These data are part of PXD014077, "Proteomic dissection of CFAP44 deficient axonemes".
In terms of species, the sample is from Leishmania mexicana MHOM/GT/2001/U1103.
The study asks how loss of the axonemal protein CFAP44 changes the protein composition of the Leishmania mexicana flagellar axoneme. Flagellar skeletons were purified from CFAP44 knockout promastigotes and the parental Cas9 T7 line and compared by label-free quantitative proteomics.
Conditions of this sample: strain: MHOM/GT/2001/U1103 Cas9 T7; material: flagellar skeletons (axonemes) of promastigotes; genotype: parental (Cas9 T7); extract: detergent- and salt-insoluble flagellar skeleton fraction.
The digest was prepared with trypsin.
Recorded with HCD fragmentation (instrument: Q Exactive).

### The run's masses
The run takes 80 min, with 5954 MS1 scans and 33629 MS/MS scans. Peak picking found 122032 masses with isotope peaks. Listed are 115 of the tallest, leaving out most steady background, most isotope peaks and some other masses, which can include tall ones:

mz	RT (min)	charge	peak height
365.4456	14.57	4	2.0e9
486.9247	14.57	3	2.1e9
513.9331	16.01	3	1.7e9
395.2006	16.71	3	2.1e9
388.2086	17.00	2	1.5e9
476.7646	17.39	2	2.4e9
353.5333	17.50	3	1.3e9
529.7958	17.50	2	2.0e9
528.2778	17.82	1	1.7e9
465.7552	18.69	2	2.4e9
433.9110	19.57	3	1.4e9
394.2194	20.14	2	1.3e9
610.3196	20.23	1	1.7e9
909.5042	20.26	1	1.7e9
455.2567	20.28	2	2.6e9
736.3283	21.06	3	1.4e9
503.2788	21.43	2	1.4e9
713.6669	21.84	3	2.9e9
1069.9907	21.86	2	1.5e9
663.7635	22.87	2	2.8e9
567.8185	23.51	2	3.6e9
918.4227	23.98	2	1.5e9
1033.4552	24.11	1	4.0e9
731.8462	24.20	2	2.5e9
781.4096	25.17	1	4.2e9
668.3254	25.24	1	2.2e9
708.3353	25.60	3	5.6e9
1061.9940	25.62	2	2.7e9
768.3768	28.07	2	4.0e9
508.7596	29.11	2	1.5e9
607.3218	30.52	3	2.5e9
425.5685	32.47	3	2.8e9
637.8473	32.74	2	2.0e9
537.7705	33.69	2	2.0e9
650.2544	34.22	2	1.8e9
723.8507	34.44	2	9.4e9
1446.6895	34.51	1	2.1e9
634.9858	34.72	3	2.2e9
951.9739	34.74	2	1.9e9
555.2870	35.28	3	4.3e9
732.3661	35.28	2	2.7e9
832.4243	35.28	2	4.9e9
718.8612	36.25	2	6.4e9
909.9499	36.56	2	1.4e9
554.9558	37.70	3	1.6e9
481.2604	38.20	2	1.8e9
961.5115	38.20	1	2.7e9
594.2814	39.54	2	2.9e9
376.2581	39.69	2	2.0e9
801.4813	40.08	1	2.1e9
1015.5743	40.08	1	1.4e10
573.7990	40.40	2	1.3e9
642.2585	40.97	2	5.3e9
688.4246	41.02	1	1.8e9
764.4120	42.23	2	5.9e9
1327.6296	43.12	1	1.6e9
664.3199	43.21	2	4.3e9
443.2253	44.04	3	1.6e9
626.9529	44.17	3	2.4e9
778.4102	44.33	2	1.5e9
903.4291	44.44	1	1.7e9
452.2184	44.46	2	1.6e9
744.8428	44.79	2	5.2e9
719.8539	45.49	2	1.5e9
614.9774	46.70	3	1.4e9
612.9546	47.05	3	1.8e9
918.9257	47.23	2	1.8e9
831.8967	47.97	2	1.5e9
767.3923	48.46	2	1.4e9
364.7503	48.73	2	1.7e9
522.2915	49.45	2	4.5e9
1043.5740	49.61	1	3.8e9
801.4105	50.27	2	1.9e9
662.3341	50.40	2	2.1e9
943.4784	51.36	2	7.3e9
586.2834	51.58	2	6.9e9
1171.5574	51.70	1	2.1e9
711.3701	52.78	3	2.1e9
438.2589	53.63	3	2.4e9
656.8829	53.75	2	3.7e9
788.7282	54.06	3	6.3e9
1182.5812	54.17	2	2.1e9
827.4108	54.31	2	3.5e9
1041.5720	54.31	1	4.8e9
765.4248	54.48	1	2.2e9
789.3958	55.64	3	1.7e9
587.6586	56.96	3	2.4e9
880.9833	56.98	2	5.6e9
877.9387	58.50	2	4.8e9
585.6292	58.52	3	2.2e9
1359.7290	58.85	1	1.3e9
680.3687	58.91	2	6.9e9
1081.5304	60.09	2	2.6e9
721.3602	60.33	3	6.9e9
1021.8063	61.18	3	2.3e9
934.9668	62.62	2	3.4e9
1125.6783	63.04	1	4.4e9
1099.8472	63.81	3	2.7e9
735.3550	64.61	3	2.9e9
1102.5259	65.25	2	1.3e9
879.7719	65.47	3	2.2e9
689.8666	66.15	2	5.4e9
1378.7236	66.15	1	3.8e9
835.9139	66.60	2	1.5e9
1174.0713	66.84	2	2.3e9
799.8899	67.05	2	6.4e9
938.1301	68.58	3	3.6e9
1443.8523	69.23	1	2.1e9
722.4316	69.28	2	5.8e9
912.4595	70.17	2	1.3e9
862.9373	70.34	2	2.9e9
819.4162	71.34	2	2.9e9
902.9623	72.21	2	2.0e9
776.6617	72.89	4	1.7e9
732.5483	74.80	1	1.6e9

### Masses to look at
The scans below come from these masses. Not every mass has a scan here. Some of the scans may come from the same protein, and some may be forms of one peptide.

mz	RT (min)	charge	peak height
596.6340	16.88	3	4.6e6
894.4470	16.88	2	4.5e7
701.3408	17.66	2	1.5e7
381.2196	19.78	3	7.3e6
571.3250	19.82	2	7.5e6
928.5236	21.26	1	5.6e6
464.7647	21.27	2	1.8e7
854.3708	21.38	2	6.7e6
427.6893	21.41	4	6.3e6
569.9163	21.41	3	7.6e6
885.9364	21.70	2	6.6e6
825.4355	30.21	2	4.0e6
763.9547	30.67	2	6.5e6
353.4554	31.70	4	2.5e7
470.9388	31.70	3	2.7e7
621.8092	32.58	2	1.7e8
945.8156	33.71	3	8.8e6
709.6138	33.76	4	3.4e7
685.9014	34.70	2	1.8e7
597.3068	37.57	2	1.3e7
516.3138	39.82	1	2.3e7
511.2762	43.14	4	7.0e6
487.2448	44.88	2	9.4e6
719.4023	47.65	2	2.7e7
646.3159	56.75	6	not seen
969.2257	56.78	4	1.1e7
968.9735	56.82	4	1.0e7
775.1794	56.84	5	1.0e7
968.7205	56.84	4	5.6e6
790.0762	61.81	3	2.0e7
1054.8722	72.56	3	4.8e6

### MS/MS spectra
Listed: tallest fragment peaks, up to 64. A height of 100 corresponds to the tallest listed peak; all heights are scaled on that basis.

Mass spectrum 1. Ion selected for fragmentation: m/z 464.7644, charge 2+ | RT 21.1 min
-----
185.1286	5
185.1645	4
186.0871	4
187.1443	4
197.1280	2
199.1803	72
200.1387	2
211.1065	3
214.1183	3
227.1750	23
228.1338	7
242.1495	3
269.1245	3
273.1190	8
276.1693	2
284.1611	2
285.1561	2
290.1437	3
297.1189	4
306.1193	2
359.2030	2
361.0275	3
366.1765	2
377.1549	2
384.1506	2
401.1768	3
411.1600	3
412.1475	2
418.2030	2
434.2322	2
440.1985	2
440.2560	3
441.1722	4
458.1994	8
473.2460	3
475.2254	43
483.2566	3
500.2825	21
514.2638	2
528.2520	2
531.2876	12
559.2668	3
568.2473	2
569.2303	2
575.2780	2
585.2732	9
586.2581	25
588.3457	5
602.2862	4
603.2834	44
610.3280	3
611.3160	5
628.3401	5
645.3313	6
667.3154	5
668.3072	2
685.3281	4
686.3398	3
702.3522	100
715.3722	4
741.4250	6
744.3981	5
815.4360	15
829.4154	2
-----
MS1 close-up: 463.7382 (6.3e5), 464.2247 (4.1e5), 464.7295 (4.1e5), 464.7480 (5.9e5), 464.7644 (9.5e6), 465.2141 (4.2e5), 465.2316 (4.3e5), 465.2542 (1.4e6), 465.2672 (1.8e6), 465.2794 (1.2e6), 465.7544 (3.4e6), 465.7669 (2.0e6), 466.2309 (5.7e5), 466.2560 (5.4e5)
Putative peptide: LIVQGQDR - 99%
From: Cilia- and flagella-associated protein 251 (LMXM_25_1600, E9AXP0)
Assignments: 186.0871: internal-QG, 199.1803: a2, 200.1387: internal-VQ-CO, 227.1750: b2, 228.1338: internal-VQ, 273.1190: y2-NH3, 285.1561: internal-VQG, 290.1437: y2, 401.1768: y3-NH3, 418.2030: y3, 458.1994: y4-NH3, 475.2254: y4, 585.2732: y5-H2O, 586.2581: y5-NH3, 603.2834: y5, 685.3281: y6-NH3, 702.3522: y6, 815.4360: y7

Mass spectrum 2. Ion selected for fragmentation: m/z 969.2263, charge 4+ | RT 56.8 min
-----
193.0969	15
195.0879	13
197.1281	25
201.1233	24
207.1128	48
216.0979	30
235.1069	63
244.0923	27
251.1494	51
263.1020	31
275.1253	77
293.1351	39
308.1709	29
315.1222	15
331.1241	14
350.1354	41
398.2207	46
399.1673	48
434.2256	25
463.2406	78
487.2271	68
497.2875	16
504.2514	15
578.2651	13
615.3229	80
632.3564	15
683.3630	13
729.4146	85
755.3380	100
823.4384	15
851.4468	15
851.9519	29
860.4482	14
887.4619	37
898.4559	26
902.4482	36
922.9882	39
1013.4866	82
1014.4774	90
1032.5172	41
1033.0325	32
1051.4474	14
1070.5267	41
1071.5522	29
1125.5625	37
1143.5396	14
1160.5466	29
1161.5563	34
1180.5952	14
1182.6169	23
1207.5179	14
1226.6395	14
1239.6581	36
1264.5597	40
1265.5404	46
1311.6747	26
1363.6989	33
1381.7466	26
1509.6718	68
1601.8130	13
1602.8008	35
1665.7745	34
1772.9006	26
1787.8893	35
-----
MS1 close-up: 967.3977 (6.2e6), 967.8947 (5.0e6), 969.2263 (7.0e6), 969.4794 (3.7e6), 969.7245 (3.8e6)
Putative peptide: SQDRKPWDFSFDIGEGYAAGPAIHRPAPGAVDLGHH as its M+2 isotope - 99%
From: Cytochrome c oxidase subunit I (LMXM_36_6995, E9AUD8)
Assignments: 195.0879: internal-GH, 216.0979: b2, 235.1069: b4-H2O 2+, 244.0923: internal-QD, 251.1494: internal-IH, 263.1020: internal-DF, 275.1253: y2-H2O, 293.1351: y2, 308.1709: internal-LGH, 331.1241: b3, 350.1354: internal-DFS, 399.1673: internal-PWD, 463.2406: y4, 487.2271: b4, 578.2651: y5, 615.3229: b5, 755.3380: b12 2+, 851.4468: y17 2+, 851.9519: y17 2+ M+1, 898.4559: b7, 902.4482: y9, 1013.4866: b8, 1032.5172: y21 2+, 1070.5267: y11, 1125.5625: y23 2+, 1160.5466: b9, 1161.5563: b9 M+1, 1226.6395: y12, 1363.6989: y13, 1509.6718: b12, 1772.9006: y18

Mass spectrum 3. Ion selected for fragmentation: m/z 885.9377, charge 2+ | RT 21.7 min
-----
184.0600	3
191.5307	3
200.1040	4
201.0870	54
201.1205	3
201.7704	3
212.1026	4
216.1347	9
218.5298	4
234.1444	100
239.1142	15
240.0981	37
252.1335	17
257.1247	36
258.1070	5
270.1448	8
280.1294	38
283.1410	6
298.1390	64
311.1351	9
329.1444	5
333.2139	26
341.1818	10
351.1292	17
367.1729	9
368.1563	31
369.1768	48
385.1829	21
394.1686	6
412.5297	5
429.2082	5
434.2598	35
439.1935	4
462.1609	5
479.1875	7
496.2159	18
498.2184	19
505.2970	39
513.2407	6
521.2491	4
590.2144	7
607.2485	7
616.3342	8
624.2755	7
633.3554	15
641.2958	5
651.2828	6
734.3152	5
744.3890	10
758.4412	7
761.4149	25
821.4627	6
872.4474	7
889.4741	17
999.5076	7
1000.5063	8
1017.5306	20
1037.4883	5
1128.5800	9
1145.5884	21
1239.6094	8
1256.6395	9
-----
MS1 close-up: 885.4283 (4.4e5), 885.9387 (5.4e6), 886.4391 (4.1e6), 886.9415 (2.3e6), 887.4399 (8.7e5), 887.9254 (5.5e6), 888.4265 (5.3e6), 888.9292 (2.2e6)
Putative peptide: [Gln->pyro-Glu]-QSVAEQQQQQQATVSK - 99%
From: Cilia- and flagella-associated protein 251 (LMXM_25_1600, E9AXP0)
Assignments: 200.1040: internal-QA, 201.0870: internal-AE, 216.1347: y2-H2O, 234.1444: y2, 240.0981: internal-EQ-H2O, 257.1247: internal-QQ, 258.1070: internal-EQ, 270.1448: a3, 280.1294: b3-H2O, 298.1390: b3, 311.1351: internal-AEQ-H2O, 329.1444: internal-AEQ, 333.2139: y3, 341.1818: a4, 369.1768: b4, 385.1829: internal-QQQ, 429.2082: internal-QQAT, 434.2598: y4, 498.2184: b5, 505.2970: y5, 513.2407: internal-QQQQ, 616.3342: y6-NH3, 633.3554: y6, 744.3890: y7-NH3, 761.4149: y7, 872.4474: y8-NH3, 889.4741: y8, 1000.5063: y9-NH3, 1017.5306: y9, 1145.5884: y10

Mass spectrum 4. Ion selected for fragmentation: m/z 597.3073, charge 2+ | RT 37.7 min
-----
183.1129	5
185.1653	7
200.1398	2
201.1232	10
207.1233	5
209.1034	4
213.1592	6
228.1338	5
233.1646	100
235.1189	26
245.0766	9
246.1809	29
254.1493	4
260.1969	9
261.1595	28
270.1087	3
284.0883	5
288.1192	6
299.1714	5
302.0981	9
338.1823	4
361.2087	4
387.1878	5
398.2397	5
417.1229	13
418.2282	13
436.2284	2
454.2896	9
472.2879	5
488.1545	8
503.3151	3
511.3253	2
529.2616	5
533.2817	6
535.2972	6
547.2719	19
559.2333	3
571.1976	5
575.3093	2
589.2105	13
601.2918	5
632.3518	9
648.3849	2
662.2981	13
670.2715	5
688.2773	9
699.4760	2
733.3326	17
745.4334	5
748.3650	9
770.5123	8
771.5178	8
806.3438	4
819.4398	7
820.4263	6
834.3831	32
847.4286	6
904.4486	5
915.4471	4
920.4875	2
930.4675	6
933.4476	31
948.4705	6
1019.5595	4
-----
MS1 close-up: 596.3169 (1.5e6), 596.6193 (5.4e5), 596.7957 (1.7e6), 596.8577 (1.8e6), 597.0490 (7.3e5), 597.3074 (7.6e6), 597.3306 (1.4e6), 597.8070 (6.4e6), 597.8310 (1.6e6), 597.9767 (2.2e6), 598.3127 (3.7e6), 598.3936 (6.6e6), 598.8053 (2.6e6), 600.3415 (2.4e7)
Putative peptide: FIVTADEGDVK - 99%
From: Cilia- and flagella-associated protein 251 (LMXM_25_1600, E9AXP0)
Assignments: 183.1129: internal-VT-H2O, 185.1653: internal-IV-CO, 201.1232: internal-VT, 213.1592: internal-IV, 233.1646: a2, 245.0766: internal-DE, 246.1809: y2, 261.1595: b2, 270.1087: internal-TAD-H2O, 284.0883: internal-DEG-H2O, 288.1192: internal-TAD, 302.0981: internal-DEG, 361.2087: y3, 387.1878: internal-VTAD, 417.1229: internal-DEGD, 418.2282: y4, 529.2616: y5-H2O, 547.2719: y5, 662.2981: y6, 733.3326: y7, 834.3831: y8, 915.4471: y9-H2O, 933.4476: y9

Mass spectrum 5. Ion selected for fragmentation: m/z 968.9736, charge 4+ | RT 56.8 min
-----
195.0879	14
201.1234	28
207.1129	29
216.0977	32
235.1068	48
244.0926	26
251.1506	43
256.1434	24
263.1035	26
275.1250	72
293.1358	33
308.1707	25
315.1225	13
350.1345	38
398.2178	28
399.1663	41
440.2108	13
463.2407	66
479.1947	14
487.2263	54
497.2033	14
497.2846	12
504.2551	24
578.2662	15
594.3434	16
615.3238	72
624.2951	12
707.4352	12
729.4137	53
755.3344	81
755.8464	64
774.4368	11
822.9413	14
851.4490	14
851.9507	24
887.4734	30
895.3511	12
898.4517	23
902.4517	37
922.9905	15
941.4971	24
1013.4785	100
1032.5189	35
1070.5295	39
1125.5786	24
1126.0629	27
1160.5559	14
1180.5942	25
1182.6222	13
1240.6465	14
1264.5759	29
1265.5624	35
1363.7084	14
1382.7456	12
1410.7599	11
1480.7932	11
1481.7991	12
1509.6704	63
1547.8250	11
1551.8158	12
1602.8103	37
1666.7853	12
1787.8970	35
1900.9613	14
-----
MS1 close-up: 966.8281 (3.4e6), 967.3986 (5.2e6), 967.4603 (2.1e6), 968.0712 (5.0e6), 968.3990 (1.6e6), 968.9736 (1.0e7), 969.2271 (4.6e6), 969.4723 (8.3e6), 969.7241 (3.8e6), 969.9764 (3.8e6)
Putative peptide: SQDRKPWDFSFDIGEGYAAGPAIHRPAPGAVDLGHH as its M+1 isotope - 99%
From: Cytochrome c oxidase subunit I (LMXM_36_6995, E9AUD8)
Assignments: 195.0879: internal-GH, 216.0977: b2, 235.1068: b4-H2O 2+, 244.0926: internal-QD, 251.1506: internal-IH, 263.1035: internal-DF, 275.1250: y2-H2O, 293.1358: y2, 308.1707: internal-LGH, 350.1345: internal-DFS, 399.1663: internal-PWD, 440.2108: internal-PGAVD, 463.2407: y4, 487.2263: b4, 497.2033: internal-DFSF, 497.2846: internal-DRKP, 578.2662: y5, 615.3238: b5, 624.2951: b10 2+, 755.3344: b12 2+, 822.9413: y16 2+, 851.4490: y17 2+, 851.9507: y17 2+ M+1, 898.4517: b7, 902.4517: y9, 1013.4785: b8, 1032.5189: y21 2+, 1070.5295: y11, 1125.5786: y23 2+, 1160.5559: b9, 1363.7084: y13, 1509.6704: b12, 1547.8250: y15

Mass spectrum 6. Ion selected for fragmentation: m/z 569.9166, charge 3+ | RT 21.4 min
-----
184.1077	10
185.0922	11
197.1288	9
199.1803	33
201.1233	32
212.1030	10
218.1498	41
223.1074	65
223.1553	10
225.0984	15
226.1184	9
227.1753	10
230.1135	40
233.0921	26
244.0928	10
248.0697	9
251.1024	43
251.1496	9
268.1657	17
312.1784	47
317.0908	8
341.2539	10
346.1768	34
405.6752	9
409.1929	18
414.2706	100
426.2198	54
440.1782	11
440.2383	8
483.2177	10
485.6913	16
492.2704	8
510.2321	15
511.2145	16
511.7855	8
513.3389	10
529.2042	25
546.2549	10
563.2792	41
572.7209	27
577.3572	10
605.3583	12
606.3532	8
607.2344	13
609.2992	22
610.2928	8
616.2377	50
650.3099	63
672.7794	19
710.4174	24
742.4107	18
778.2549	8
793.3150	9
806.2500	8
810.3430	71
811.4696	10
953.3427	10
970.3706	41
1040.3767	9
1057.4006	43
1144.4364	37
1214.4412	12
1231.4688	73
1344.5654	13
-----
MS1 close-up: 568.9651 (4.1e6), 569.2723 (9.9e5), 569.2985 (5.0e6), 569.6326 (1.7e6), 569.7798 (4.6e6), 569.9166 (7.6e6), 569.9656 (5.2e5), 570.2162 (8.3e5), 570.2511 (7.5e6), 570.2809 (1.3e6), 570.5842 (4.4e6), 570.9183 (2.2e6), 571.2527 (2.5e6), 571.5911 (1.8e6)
Putative peptide: YSIISSSC[Carbamidomethyl]C[Carbamidomethyl]SHNHR - 99%
From: Cilia- and flagella-associated protein 251 (LMXM_25_1600, E9AXP0)
Assignments: 199.1803: internal-II-CO, 201.1233: internal-SI, 223.1074: a2, 225.0984: internal-SH, 227.1753: internal-II, 233.0921: b2-H2O, 248.0697: internal-SC[Carbamidomethyl], 251.1024: b2, 312.1784: y2, 346.1768: b3-H2O, 405.6752: y6 2+, 409.1929: y3-NH3, 426.2198: y3, 485.6913: y7 2+, 529.2042: y8 2+, 546.2549: y4-NH3, 563.2792: y4, 572.7209: y9 2+, 607.2344: y10-H2O 2+, 616.2377: y10 2+, 650.3099: y5, 672.7794: y11 2+, 793.3150: y6-NH3, 810.3430: y6, 953.3427: y7-NH3, 970.3706: y7, 1040.3767: y8-NH3, 1057.4006: y8, 1144.4364: y9, 1214.4412: y10-NH3, 1231.4688: y10, 1344.5654: y11

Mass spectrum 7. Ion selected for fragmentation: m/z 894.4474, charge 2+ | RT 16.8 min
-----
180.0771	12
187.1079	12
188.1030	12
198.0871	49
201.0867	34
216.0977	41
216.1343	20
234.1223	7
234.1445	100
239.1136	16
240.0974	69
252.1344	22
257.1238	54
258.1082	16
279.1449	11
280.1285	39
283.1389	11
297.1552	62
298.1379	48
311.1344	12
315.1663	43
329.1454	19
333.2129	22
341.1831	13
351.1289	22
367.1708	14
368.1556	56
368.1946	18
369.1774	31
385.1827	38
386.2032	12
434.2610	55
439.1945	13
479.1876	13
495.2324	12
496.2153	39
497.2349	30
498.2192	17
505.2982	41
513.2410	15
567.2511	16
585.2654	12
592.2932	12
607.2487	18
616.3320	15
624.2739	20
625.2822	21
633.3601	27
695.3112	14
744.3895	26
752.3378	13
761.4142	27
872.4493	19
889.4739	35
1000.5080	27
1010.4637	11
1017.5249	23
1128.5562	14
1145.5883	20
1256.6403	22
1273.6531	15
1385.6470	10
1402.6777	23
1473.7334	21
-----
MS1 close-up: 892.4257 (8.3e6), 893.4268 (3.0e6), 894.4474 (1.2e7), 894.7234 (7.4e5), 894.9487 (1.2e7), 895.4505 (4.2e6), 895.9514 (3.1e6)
Relative to scan 3, the neutral mass is about 17.02 Da heavier. Recurring here: that scan's y3, y4, y5, y6, y7, y8, y9 and y10. Shifted by that mass: scan 3's b3 to 315.1663, b4 to 386.2032.
Putative peptide: QSVAEQQQQQQATVSK - 99%
From: Cilia- and flagella-associated protein 251 (LMXM_25_1600, E9AXP0)
Assignments: 187.1079: internal-SV, 188.1030: a2, 198.0871: b2-H2O, 201.0867: internal-AE, 216.0977: b2, 216.1343: y2-H2O, 234.1445: y2, 240.0974: internal-EQ-H2O, 257.1238: internal-QQ, 258.1082: internal-EQ, 297.1552: b3-H2O, 298.1379: b3-NH3, 311.1344: internal-AEQ-H2O, 315.1663: b3, 329.1454: internal-AEQ, 333.2129: y3, 368.1946: b4-H2O, 369.1774: b4-NH3, 385.1827: internal-QQQ, 386.2032: b4, 434.2610: y4, 497.2349: b5-H2O, 498.2192: b5-NH3, 505.2982: y5, 513.2410: internal-QQQQ, 616.3320: y6-NH3, 633.3601: y6, 744.3895: y7-NH3, 761.4142: y7, 872.4493: y8-NH3, 889.4739: y8, 1000.5080: y9-NH3, 1017.5249: y9, 1128.5562: y10-NH3, 1145.5883: y10, 1273.6531: y11, 1473.7334: y13

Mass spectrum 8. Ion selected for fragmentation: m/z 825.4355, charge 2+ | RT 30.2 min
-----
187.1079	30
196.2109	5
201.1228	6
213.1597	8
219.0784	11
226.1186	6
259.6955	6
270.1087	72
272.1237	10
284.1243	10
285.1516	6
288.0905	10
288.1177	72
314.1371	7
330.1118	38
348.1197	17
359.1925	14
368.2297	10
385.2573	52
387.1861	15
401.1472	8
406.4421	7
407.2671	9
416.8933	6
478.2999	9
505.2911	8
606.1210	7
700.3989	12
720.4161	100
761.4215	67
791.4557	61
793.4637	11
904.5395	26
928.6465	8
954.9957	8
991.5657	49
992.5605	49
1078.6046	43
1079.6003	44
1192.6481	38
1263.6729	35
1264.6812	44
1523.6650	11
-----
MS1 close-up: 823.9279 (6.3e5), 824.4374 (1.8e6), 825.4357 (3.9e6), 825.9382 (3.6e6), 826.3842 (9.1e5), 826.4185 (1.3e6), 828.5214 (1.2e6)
Putative peptide: ATDVANSSLAPTHPIR - 99%
From: 14-3-3 protein-like protein (LMXM_36_3210, E9AT99)
Assignments: 201.1228: internal-SL, 270.1087: b3-H2O, 288.1177: b3, 359.1925: a4, 368.2297: y3-NH3, 385.2573: y3, 387.1861: b4, 505.2911: y4-NH3, 720.4161: y6, 791.4557: y7, 904.5395: y8, 991.5657: y9, 992.5605: y9 M+1, 1078.6046: y10, 1079.6003: y10 M+1, 1192.6481: y11, 1263.6729: y12, 1264.6812: y12 M+1

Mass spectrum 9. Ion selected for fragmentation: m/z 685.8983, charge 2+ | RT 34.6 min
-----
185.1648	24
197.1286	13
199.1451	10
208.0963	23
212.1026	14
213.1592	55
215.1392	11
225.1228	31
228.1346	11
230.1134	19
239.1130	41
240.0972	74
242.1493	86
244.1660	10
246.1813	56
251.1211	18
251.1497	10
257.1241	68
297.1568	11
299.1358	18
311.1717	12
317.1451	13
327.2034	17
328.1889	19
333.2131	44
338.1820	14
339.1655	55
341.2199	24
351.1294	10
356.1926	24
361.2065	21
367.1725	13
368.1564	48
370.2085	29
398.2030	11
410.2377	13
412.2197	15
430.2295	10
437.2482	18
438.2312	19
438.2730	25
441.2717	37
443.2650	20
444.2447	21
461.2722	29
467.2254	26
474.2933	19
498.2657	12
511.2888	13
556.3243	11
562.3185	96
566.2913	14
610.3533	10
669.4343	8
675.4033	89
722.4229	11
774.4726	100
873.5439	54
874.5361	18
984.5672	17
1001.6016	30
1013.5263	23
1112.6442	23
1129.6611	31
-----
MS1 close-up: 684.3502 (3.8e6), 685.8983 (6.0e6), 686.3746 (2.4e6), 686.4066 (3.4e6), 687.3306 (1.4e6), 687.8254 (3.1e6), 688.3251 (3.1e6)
Putative peptide: IQQQVVLTQSVK - 90%
From: Cilia- and flagella-associated protein 251 (LMXM_25_1600, E9AXP0)
Assignments: 185.1648: internal-VL-CO, 197.1286: internal-LT-H2O, 199.1451: internal-VV, 212.1026: internal-TQ-H2O, 213.1592: internal-VL, 215.1392: internal-LT, 225.1228: b2-NH3, 228.1346: internal-QV, 230.1134: internal-TQ, 242.1493: b2, 246.1813: y2, 257.1241: internal-QQ, 299.1358: internal-TQS-H2O, 317.1451: internal-TQS, 327.2034: internal-QVV, 333.2131: y3, 356.1926: internal-QQV, 370.2085: b3, 430.2295: internal-LTQS, 443.2650: y4-H2O, 444.2447: y4-NH3, 461.2722: y4, 498.2657: b4, 556.3243: y10-H2O 2+, 562.3185: y5, 675.4033: y6, 774.4726: y7, 873.5439: y8, 984.5672: y9-NH3, 1001.6016: y9, 1129.6611: y10

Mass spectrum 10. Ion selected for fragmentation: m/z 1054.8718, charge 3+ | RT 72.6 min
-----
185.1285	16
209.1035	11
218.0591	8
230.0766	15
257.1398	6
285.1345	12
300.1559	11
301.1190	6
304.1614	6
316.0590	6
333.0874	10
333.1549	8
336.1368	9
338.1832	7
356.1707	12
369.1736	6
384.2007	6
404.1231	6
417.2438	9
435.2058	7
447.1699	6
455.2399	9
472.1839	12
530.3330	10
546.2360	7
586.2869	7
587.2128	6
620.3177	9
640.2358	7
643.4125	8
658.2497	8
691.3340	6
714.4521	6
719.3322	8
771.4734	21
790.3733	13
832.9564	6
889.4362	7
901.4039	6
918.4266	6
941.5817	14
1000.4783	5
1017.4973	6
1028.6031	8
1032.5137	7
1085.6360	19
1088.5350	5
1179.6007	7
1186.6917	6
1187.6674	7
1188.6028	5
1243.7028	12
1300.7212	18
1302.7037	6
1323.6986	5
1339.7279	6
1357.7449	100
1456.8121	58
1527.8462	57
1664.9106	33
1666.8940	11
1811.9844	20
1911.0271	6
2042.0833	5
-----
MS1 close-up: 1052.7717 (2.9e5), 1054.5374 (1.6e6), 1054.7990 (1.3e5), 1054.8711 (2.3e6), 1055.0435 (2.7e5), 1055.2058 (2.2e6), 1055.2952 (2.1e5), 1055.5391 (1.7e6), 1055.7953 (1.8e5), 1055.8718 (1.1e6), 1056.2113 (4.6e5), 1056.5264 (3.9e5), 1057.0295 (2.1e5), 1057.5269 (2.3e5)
Putative peptide: no confident match

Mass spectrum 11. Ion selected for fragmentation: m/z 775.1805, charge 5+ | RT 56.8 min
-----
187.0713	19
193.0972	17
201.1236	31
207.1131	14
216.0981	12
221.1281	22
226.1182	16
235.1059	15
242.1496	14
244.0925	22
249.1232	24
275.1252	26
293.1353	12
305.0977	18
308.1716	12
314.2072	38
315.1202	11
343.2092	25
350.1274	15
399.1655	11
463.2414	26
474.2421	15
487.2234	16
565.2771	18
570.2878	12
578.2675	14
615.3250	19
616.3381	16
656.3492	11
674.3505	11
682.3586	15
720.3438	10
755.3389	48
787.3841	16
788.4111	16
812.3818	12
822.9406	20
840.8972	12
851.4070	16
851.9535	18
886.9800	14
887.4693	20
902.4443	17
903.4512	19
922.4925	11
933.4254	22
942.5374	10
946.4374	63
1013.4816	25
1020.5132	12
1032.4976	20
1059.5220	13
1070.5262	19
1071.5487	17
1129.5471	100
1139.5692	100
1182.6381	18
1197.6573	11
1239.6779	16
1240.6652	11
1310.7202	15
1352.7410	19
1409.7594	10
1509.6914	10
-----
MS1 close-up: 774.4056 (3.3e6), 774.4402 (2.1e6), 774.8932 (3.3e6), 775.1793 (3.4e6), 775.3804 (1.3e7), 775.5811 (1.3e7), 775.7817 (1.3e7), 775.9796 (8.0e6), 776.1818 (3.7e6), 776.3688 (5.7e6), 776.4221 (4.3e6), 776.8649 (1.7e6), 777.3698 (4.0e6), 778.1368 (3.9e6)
Putative peptide: SQDRKPWDFSFDIGEGYAAGPAIHRPAPGAVDLGHH - 90%
From: Cytochrome c oxidase subunit I (LMXM_36_6995, E9AUD8)
Assignments: 216.0981: b2, 226.1182: internal-AGP, 244.0925: internal-GEG, 275.1252: y2-H2O, 293.1353: y2, 308.1716: internal-LGH, 399.1655: internal-PWD, 463.2414: y4, 487.2234: b4, 578.2675: y5, 615.3250: b5, 682.3586: y13 2+, 755.3389: b12 2+, 787.3841: y8-H2O, 788.4111: y24 3+, 822.9406: y16 2+, 886.9800: y18 2+, 902.4443: y9, 903.4512: y9 M+1, 922.4925: y19 2+, 933.4254: b16 2+, 1013.4816: b8, 1070.5262: y11, 1509.6914: b12

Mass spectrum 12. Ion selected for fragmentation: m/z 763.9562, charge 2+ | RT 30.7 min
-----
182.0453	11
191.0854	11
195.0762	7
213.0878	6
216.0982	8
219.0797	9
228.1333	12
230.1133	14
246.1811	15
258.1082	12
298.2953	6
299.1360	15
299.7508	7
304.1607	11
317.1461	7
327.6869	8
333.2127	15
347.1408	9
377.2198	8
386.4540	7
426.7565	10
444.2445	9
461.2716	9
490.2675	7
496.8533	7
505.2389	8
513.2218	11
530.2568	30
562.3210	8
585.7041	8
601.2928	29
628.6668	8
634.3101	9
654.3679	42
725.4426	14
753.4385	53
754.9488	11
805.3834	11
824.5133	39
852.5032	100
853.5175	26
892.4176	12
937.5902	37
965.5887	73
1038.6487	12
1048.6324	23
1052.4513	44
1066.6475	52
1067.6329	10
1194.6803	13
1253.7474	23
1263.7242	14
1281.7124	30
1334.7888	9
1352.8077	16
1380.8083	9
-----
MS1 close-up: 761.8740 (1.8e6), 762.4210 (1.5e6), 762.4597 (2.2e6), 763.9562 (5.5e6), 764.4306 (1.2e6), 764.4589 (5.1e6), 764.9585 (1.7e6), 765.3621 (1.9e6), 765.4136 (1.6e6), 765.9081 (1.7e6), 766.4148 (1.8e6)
Against scan 9, the neutral mass is about 156.12 Da heavier. The peaks in common include that scan's y2, y3, y4 and y5. Moved by the same mass: scan 9's b4 to 654.3679 (b5 here).
Putative peptide: RIQQQVVLTQSVK - 99%
From: Cilia- and flagella-associated protein 251 (LMXM_25_1600, E9AXP0)
Assignments: 216.0982: internal-QS, 228.1333: internal-QV, 230.1133: internal-TQ, 246.1811: y2, 299.1360: internal-TQS-H2O, 317.1461: internal-TQS, 333.2127: y3, 377.2198: b6 2+, 426.7565: b7 2+, 444.2445: y4-NH3, 461.2716: y4, 562.3210: y5, 654.3679: b5, 725.4426: a6, 753.4385: b6, 754.9488: precursor-H2O 2+, 824.5133: a7, 852.5032: b7, 937.5902: a8, 965.5887: b8, 1048.6324: b9-H2O, 1066.6475: b9, 1194.6803: b10, 1263.7242: b11-H2O, 1281.7124: b11, 1352.8077: y12-H2O, 1380.8083: b12

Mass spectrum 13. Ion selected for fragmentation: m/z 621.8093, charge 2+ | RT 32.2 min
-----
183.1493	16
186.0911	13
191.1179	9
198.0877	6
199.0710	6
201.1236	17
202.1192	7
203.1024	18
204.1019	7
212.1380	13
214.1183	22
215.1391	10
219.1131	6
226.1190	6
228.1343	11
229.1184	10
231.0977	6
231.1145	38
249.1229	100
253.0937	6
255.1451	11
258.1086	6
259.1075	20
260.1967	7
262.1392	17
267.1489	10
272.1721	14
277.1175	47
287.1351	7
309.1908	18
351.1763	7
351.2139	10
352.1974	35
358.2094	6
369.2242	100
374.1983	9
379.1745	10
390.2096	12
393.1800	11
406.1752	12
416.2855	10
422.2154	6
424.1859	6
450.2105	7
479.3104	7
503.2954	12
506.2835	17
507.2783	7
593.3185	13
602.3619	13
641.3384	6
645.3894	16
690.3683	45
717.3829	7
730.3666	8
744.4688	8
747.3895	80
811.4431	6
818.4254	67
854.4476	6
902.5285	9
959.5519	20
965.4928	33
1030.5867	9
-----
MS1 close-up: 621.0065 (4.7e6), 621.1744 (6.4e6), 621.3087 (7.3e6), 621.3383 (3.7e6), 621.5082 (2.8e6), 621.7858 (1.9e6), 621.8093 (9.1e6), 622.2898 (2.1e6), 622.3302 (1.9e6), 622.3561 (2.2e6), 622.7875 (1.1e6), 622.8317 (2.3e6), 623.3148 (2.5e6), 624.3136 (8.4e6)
Putative peptide: unknown
A peptide near this m/z would explain some peaks: EFFAGPSHPPR [z=2] - 272.1721: y2, 277.1175: b2, 369.2242: y3, 424.1859: b3, 506.2835: y4, 593.3185: y5, 690.3683: y6, 747.3895: y7, 818.4254: y8, 965.4928: y9

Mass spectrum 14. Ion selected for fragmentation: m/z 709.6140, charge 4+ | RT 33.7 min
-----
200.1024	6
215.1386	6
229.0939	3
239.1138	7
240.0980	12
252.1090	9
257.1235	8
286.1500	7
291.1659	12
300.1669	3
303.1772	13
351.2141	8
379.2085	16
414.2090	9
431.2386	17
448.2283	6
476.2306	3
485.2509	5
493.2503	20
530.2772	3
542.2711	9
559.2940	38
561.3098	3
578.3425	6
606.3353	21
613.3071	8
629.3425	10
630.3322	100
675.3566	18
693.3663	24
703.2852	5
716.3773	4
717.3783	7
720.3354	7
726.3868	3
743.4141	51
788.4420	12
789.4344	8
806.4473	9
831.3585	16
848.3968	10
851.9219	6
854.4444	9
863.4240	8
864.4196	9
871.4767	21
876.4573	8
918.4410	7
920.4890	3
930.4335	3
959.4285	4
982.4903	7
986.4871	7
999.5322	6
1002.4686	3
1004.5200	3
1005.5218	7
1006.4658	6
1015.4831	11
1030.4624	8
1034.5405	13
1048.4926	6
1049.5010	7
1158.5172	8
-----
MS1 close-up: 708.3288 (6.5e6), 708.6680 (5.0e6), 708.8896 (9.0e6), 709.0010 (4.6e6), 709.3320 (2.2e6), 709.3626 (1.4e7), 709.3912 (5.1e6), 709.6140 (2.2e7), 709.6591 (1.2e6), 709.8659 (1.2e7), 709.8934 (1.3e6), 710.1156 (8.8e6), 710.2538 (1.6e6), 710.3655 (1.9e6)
Putative peptide: AGIHNLSIGGGGVSGRGESEQQLAQQQR as its M+1 isotope - 99%
From: Cilia- and flagella-associated protein 251 (LMXM_25_1600, E9AXP0)
Assignments: 200.1024: internal-AQ, 229.0939: internal-GGGG, 252.1090: internal-HN, 257.1235: internal-QQ, 286.1500: y2-NH3, 303.1772: y2, 351.2141: a4, 379.2085: b4, 414.2090: y3-NH3, 431.2386: y3, 476.2306: b5-NH3, 493.2503: b5, 542.2711: y4-NH3, 559.2940: y4, 578.3425: a6, 606.3353: b6, 613.3071: y5-NH3, 630.3322: y5, 675.3566: b7-H2O, 693.3663: b7, 717.3783: b16 2+, 726.3868: y6-NH3, 743.4141: y6, 788.4420: b8-H2O, 789.4344: b8-NH3, 806.4473: b8, 854.4444: y7-NH3, 871.4767: y7, 918.4410: b20 2+, 920.4890: b10, 982.4903: b21 2+, 986.4871: y19 2+, 999.5322: y8, 1006.4658: y20-NH3 2+, 1034.5405: b12

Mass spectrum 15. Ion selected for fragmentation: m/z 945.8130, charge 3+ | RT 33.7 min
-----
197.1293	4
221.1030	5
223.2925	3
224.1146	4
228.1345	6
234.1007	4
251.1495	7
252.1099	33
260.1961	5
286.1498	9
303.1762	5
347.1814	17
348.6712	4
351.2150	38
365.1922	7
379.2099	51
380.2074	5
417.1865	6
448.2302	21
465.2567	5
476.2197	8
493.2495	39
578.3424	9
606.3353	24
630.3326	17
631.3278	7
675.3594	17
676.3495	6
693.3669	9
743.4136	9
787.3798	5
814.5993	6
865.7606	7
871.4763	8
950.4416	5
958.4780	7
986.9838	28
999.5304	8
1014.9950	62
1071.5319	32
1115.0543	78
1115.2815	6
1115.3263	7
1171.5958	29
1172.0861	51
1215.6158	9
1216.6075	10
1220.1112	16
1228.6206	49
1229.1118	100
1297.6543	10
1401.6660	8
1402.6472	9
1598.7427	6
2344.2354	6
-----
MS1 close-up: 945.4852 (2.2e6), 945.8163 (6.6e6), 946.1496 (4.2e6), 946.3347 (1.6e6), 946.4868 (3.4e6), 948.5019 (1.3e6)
Putative peptide: AGIHNLSIGGGGVSGRGESEQQLAQQQR as its M+1 isotope - 90%
From: Cilia- and flagella-associated protein 251 (LMXM_25_1600, E9AXP0)
Assignments: 224.1146: internal-HN-CO, 228.1345: internal-NL, 251.1495: internal-IH, 252.1099: internal-HN, 286.1498: y2-NH3, 303.1762: y2, 347.1814: b7 2+, 351.2150: a4, 365.1922: internal-IHN, 379.2099: b4, 465.2567: a5, 476.2197: b5-NH3, 493.2495: b5, 578.3424: a6, 606.3353: b6, 630.3326: y5, 675.3594: b7-H2O, 676.3495: b7-NH3, 693.3669: b7, 743.4136: y6, 871.4763: y7, 999.5304: y8, 1014.9950: y20 2+, 1071.5319: y21 2+, 1115.0543: y22 2+, 1171.5958: y23 2+, 1215.6158: y10, 1220.1112: y24-NH3 2+, 1228.6206: y24 2+, 1229.1118: y24 2+ M+1, 1401.6660: y12

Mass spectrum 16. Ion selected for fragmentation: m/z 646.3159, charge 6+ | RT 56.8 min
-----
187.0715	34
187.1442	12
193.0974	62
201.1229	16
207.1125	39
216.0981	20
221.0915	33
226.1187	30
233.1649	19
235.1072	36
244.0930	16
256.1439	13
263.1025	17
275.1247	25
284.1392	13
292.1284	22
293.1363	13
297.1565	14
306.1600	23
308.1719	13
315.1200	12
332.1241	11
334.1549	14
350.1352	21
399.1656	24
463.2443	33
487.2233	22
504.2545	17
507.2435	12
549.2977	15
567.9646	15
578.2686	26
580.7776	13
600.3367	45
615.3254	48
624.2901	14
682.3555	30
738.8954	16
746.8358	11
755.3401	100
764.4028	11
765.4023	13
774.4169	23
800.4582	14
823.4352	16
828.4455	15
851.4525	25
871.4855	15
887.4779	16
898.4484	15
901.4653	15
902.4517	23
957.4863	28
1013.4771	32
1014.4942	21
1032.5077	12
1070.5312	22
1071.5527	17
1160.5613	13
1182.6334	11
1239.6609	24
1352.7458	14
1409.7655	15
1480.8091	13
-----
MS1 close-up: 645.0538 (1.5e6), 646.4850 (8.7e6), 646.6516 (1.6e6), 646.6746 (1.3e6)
Putative peptide: SQDRKPWDFSFDIGEGYAAGPAIHRPAPGAVDLGHH as its M+1 isotope - 90%
From: Cytochrome c oxidase subunit I (LMXM_36_6995, E9AUD8)
Assignments: 187.0715: internal-GE, 193.0974: internal-GY-CO, 216.0981: b2, 221.0915: internal-GY, 226.1187: internal-AGP, 235.1072: b4-H2O 2+, 244.0930: internal-QD, 256.1439: internal-PW-CO, 263.1025: internal-DF, 275.1247: y2-H2O, 284.1392: internal-PW, 292.1284: internal-GYA, 293.1363: y2, 297.1565: internal-AAGP, 308.1719: internal-LGH, 332.1241: internal-DFS-H2O, 350.1352: internal-DFS, 399.1656: internal-PWD, 463.2443: y4, 487.2233: b4, 507.2435: b8 2+, 567.9646: y17 3+, 578.2686: y5, 580.7776: b9 2+, 615.3254: b5, 624.2901: b10 2+, 682.3555: y13 2+, 738.8954: y14 2+, 746.8358: b12-NH3 2+, 755.3401: b12 2+, 765.4023: y15-H2O 2+, 774.4169: y15 2+, 851.4525: y17 2+, 898.4484: b7, 902.4517: y9, 1013.4771: b8, 1070.5312: y11, 1160.5613: b9

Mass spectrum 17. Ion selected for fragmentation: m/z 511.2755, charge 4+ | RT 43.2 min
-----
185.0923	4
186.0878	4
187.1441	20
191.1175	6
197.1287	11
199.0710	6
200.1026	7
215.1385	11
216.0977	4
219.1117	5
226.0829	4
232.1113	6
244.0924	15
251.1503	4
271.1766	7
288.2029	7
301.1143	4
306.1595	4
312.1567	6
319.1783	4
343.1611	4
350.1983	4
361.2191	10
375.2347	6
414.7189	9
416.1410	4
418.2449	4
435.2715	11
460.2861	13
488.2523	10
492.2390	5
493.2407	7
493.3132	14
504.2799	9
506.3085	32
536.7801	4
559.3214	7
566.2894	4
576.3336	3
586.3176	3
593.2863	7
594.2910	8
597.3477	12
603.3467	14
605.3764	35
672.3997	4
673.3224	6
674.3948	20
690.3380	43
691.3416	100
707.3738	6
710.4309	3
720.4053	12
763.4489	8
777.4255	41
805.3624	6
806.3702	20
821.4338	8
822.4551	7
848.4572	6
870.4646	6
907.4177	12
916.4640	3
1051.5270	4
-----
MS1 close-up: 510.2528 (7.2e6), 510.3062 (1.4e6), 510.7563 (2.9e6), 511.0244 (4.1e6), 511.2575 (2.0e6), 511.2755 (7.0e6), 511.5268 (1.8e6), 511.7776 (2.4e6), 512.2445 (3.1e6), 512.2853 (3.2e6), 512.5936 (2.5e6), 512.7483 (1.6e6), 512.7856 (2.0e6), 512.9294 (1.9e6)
Putative peptide: no confident match

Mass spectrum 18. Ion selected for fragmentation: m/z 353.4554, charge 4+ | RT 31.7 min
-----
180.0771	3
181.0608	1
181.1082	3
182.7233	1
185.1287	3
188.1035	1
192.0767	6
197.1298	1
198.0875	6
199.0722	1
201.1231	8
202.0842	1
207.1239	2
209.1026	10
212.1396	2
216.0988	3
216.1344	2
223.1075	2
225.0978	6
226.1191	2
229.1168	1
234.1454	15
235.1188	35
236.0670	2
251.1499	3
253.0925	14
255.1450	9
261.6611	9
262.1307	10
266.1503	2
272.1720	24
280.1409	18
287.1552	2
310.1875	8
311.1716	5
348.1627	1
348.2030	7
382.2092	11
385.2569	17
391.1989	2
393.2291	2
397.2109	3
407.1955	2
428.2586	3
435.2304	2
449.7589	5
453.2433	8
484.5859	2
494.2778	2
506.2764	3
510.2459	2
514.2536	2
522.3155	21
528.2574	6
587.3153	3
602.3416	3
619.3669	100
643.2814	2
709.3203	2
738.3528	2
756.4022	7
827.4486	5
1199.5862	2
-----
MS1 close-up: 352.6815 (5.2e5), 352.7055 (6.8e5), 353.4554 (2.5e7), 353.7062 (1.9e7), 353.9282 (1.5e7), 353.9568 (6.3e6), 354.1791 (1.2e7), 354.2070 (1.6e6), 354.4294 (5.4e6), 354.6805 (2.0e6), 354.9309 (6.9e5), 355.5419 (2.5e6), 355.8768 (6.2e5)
Putative peptide: AIQSLAAHPHLPR - 99%
From: Cilia- and flagella-associated protein 251 (LMXM_25_1600, E9AXP0)
Assignments: 181.1082: internal-AH-CO, 185.1287: b2, 188.1035: internal-QS-CO, 198.0875: internal-QS-H2O, 201.1231: internal-SL, 207.1239: internal-HP-CO, 209.1026: internal-AH, 216.0988: internal-QS, 235.1188: internal-HP, 251.1499: internal-HL, 255.1450: y2-NH3, 261.6611: y4 2+, 272.1720: y2, 280.1409: internal-AAH, 310.1875: y5 2+, 348.2030: internal-PHL, 382.2092: b4-H2O, 385.2569: y3, 449.7589: y8 2+, 522.3155: y4, 602.3416: y5-NH3, 619.3669: y5

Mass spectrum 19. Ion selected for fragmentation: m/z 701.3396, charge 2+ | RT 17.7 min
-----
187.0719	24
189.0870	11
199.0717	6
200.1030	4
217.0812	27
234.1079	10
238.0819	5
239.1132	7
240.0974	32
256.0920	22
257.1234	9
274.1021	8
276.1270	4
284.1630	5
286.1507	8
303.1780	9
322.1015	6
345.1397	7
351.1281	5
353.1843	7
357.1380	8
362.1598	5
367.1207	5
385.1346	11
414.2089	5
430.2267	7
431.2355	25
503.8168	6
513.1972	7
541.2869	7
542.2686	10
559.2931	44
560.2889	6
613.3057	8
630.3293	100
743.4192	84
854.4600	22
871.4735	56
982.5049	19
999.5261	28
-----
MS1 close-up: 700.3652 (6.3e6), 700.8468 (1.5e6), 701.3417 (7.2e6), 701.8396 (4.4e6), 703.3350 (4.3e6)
Putative peptide: GESEQQLAQQQR - 99%
From: Cilia- and flagella-associated protein 251 (LMXM_25_1600, E9AXP0)
Assignments: 187.0719: b2, 189.0870: internal-ES-CO, 199.0717: internal-ES-H2O, 200.1030: internal-AQ, 217.0812: internal-ES, 256.0920: b3-H2O, 257.1234: internal-QQ, 274.1021: b3, 286.1507: y2-NH3, 303.1780: y2, 345.1397: internal-SEQ, 385.1346: b4-H2O, 414.2089: y3-NH3, 431.2355: y3, 513.1972: b5-H2O, 541.2869: y4-H2O, 542.2686: y4-NH3, 559.2931: y4, 613.3057: y5-NH3, 630.3293: y5, 743.4192: y6, 854.4600: y7-NH3, 871.4735: y7, 982.5049: y8-NH3, 999.5261: y8

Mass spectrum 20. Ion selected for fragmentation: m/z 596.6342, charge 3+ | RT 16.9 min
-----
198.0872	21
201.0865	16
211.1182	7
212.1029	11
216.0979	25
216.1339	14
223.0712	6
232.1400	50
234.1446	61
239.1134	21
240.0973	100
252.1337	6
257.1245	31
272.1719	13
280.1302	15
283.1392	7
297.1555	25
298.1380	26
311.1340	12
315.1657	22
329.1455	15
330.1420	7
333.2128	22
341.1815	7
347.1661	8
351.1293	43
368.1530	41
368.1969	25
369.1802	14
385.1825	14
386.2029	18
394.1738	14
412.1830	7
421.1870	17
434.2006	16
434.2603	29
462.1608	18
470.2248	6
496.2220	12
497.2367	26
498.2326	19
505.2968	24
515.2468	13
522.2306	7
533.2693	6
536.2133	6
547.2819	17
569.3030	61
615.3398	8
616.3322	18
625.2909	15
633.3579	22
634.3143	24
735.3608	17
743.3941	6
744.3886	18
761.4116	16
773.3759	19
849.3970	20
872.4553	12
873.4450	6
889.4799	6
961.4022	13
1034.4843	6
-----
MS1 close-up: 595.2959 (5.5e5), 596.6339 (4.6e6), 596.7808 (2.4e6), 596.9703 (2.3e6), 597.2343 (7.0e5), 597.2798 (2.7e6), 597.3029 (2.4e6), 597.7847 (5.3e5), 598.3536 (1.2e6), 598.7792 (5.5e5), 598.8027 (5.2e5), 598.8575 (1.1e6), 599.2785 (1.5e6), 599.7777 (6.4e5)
The same neutral mass as scan 7, in a different charge state and at about the same time. Recurring here: that scan's b4, y2, y3, y4, y5, y6, y7 and y8.
Putative peptide: QSVAEQQQQQQATVSK - 99%
From: Cilia- and flagella-associated protein 251 (LMXM_25_1600, E9AXP0)
Assignments: 198.0872: b2-H2O, 216.0979: b2, 216.1339: y2-H2O, 234.1446: y2, 297.1555: b3-H2O, 298.1380: b3-NH3, 311.1340: internal-AEQ-H2O, 315.1657: b3, 329.1455: internal-AEQ, 333.2128: y3, 369.1802: b4-NH3, 385.1825: internal-QQQ, 386.2029: b4, 434.2603: y4, 497.2367: b5-H2O, 505.2968: y5, 515.2468: b5, 615.3398: y6-H2O, 616.3322: y6-NH3, 625.2909: b6-H2O, 633.3579: y6, 744.3886: y7-NH3, 761.4116: y7, 889.4799: y8

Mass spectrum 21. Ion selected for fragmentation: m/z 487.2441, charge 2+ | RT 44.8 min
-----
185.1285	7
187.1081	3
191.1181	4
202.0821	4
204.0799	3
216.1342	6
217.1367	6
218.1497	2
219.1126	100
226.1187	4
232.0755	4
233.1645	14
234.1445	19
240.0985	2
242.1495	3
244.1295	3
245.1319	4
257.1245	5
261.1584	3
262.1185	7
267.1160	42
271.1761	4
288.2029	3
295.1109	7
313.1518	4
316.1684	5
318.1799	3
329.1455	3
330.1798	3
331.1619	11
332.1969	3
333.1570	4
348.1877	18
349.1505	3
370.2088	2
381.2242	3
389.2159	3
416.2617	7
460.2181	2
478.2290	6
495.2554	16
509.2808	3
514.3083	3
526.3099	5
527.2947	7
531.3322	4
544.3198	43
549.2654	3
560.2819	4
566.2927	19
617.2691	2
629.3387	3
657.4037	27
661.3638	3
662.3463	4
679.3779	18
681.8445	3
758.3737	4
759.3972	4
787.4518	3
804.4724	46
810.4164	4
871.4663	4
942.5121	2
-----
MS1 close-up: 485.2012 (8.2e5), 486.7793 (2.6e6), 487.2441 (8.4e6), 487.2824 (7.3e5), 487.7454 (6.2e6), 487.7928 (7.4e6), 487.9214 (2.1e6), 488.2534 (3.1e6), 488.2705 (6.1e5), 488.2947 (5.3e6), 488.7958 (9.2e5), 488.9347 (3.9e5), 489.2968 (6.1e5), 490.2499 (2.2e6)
Putative peptide: YMLAFNSK - 99%
From: Cytochrome c oxidase subunit I (LMXM_36_6995, E9AUD8)
Assignments: 216.1342: y2-H2O, 234.1445: y2, 267.1160: a2, 295.1109: b2, 316.1684: internal-MLA, 330.1798: y3-H2O, 331.1619: y3-NH3, 332.1969: internal-LAF, 333.1570: internal-AFN, 348.1877: y3, 349.1505: internal-FNS, 478.2290: y4-NH3, 495.2554: y4, 549.2654: y5-NH3, 566.2927: y5, 661.3638: y6-H2O, 662.3463: y6-NH3, 679.3779: y6, 810.4164: y7

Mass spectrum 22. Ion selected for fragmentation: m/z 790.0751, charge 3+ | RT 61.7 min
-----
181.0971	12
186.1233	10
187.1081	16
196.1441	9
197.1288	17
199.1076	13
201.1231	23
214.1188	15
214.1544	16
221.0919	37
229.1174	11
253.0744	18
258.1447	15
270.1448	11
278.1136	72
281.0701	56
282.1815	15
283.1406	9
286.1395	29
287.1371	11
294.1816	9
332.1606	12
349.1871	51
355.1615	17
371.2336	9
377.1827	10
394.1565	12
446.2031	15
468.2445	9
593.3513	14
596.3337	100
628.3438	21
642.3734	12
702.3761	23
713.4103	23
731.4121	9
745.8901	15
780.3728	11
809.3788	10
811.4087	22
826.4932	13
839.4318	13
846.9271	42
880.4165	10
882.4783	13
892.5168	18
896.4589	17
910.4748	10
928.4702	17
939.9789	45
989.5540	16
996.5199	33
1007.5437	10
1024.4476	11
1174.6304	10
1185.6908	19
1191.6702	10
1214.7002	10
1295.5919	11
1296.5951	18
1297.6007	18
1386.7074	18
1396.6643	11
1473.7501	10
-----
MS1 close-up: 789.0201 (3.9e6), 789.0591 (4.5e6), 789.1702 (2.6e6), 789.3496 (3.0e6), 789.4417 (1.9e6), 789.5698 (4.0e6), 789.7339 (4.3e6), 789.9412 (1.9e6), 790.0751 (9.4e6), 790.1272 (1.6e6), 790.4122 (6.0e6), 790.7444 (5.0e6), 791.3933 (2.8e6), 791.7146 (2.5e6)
Putative peptide: YGGVLSVAMSPDGQYLATLNRR - 90%
From: Cilia- and flagella-associated protein 251 (LMXM_25_1600, E9AXP0)
Assignments: 187.1081: internal-SV, 201.1231: internal-LS, 214.1188: internal-GGV, 221.0919: b2, 258.1447: internal-SVA, 278.1136: b3, 349.1871: a4, 377.1827: b4, 596.3337: y10 2+, 642.3734: y5-NH3, 702.3761: y12 2+, 713.4103: y6-NH3, 745.8901: y13 2+, 811.4087: y14 2+, 826.4932: y7-NH3, 846.9271: y15 2+, 896.4589: y16 2+, 939.9789: y17 2+, 989.5540: y8-NH3, 996.5199: y18 2+, 1174.6304: y10-NH3, 1191.6702: y10, 1386.7074: y12-NH3, 1473.7501: y13-NH3

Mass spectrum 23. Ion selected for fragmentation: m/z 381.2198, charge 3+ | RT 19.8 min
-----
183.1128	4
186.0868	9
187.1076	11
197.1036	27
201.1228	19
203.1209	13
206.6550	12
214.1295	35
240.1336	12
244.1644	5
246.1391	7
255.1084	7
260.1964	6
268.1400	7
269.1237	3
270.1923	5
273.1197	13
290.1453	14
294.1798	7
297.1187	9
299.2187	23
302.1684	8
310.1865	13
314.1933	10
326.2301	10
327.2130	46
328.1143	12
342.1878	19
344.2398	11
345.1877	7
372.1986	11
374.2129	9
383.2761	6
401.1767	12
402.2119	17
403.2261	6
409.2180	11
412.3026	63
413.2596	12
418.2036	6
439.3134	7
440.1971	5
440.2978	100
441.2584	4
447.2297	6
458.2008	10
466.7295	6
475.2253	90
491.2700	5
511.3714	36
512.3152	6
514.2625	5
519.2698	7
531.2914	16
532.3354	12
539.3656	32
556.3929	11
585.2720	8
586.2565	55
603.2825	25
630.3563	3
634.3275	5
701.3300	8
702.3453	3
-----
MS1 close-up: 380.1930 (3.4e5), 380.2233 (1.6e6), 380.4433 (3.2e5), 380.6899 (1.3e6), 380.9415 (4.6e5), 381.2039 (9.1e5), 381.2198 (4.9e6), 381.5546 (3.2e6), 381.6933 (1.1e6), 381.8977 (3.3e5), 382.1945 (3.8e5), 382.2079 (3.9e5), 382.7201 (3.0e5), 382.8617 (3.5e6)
Against scan 1, the neutral mass is about 213.12 Da heavier. Shared peaks include scan 1's y2, y3, y4, y5 and y6. Shifted by that mass: that scan's b2 to 440.2978 (b4 here).
Putative peptide: GRLIVQGQDR - 99%
From: Cilia- and flagella-associated protein 251 (LMXM_25_1600, E9AXP0)
Assignments: 186.0868: internal-QG, 197.1036: b2-NH3, 214.1295: b2, 270.1923: internal-RL, 273.1197: y2-NH3, 290.1453: y2, 299.2187: a3, 310.1865: b3-NH3, 327.2130: b3, 383.2761: internal-RLI, 401.1767: y3-NH3, 412.3026: a4, 418.2036: y3, 440.2978: b4, 458.2008: y4-NH3, 475.2253: y4, 511.3714: a5, 539.3656: b5, 585.2720: y5-H2O, 586.2565: y5-NH3, 603.2825: y5, 702.3453: y6

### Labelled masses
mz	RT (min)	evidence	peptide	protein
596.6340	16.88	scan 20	QSVAEQQQQQQATVSK	Cilia- and flagella-associated protein 251 (E9AXP0)
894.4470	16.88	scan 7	QSVAEQQQQQQATVSK	Cilia- and flagella-associated protein 251 (E9AXP0)
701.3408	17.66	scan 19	GESEQQLAQQQR	Cilia- and flagella-associated protein 251 (E9AXP0)
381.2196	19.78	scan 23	GRLIVQGQDR	Cilia- and flagella-associated protein 251 (E9AXP0)
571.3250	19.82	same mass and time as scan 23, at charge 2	GRLIVQGQDR	Cilia- and flagella-associated protein 251 (E9AXP0)
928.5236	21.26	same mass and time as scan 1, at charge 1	LIVQGQDR	Cilia- and flagella-associated protein 251 (E9AXP0)
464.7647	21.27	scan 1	LIVQGQDR	Cilia- and flagella-associated protein 251 (E9AXP0)
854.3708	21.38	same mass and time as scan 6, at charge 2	YSIISSSC[Carbamidomethyl]C[Carbamidomethyl]SHNHR	Cilia- and flagella-associated protein 251 (E9AXP0)
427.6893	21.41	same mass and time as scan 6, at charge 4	YSIISSSC[Carbamidomethyl]C[Carbamidomethyl]SHNHR	Cilia- and flagella-associated protein 251 (E9AXP0)
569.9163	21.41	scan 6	YSIISSSC[Carbamidomethyl]C[Carbamidomethyl]SHNHR	Cilia- and flagella-associated protein 251 (E9AXP0)
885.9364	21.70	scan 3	[Gln->pyro-Glu]-QSVAEQQQQQQATVSK	Cilia- and flagella-associated protein 251 (E9AXP0)
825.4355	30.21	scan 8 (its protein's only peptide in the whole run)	ATDVANSSLAPTHPIR	14-3-3 protein-like protein (E9AT99) (rests on one peptide)
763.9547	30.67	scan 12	RIQQQVVLTQSVK	Cilia- and flagella-associated protein 251 (E9AXP0)
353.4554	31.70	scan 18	AIQSLAAHPHLPR	Cilia- and flagella-associated protein 251 (E9AXP0)
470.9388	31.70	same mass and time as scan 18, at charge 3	AIQSLAAHPHLPR	Cilia- and flagella-associated protein 251 (E9AXP0)
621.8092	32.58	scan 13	no label	-
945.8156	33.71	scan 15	AGIHNLSIGGGGVSGRGESEQQLAQQQR as its M+1 isotope	Cilia- and flagella-associated protein 251 (E9AXP0)
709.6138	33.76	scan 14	AGIHNLSIGGGGVSGRGESEQQLAQQQR as its M+1 isotope	Cilia- and flagella-associated protein 251 (E9AXP0)
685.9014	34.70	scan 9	IQQQVVLTQSVK	Cilia- and flagella-associated protein 251 (E9AXP0)
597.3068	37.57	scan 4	FIVTADEGDVK	Cilia- and flagella-associated protein 251 (E9AXP0)
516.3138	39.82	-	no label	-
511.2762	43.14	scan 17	no label	-
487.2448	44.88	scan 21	YMLAFNSK	Cytochrome c oxidase subunit I (E9AUD8)
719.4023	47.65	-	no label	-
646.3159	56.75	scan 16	SQDRKPWDFSFDIGEGYAAGPAIHRPAPGAVDLGHH as its M+1 isotope	Cytochrome c oxidase subunit I (E9AUD8)
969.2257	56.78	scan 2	SQDRKPWDFSFDIGEGYAAGPAIHRPAPGAVDLGHH as its M+2 isotope	Cytochrome c oxidase subunit I (E9AUD8)
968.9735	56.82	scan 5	SQDRKPWDFSFDIGEGYAAGPAIHRPAPGAVDLGHH as its M+1 isotope	Cytochrome c oxidase subunit I (E9AUD8)
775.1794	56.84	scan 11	SQDRKPWDFSFDIGEGYAAGPAIHRPAPGAVDLGHH	Cytochrome c oxidase subunit I (E9AUD8)
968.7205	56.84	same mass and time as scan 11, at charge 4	SQDRKPWDFSFDIGEGYAAGPAIHRPAPGAVDLGHH	Cytochrome c oxidase subunit I (E9AUD8)
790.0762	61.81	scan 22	YGGVLSVAMSPDGQYLATLNRR	Cilia- and flagella-associated protein 251 (E9AXP0)
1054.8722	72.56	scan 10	no label	-

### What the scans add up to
- Scans 1, 3, 4, 6, 7, 9, 12, 14, 15, 18, 19, 20, 22 and 23: 11 peptides of Cilia- and flagella-associated protein 251 (LMXM_25_1600, E9AXP0). These scans cover residues 32-59, 87-111, 115-127, 185-206, 480-502 and 600-615 of its 1171 residues.
- Scans 2, 5, 11, 16 and 21: 2 peptides of Cytochrome c oxidase subunit I (LMXM_36_6995, E9AUD8). These scans cover residues 13-20 and 89-124 of its 124 residues.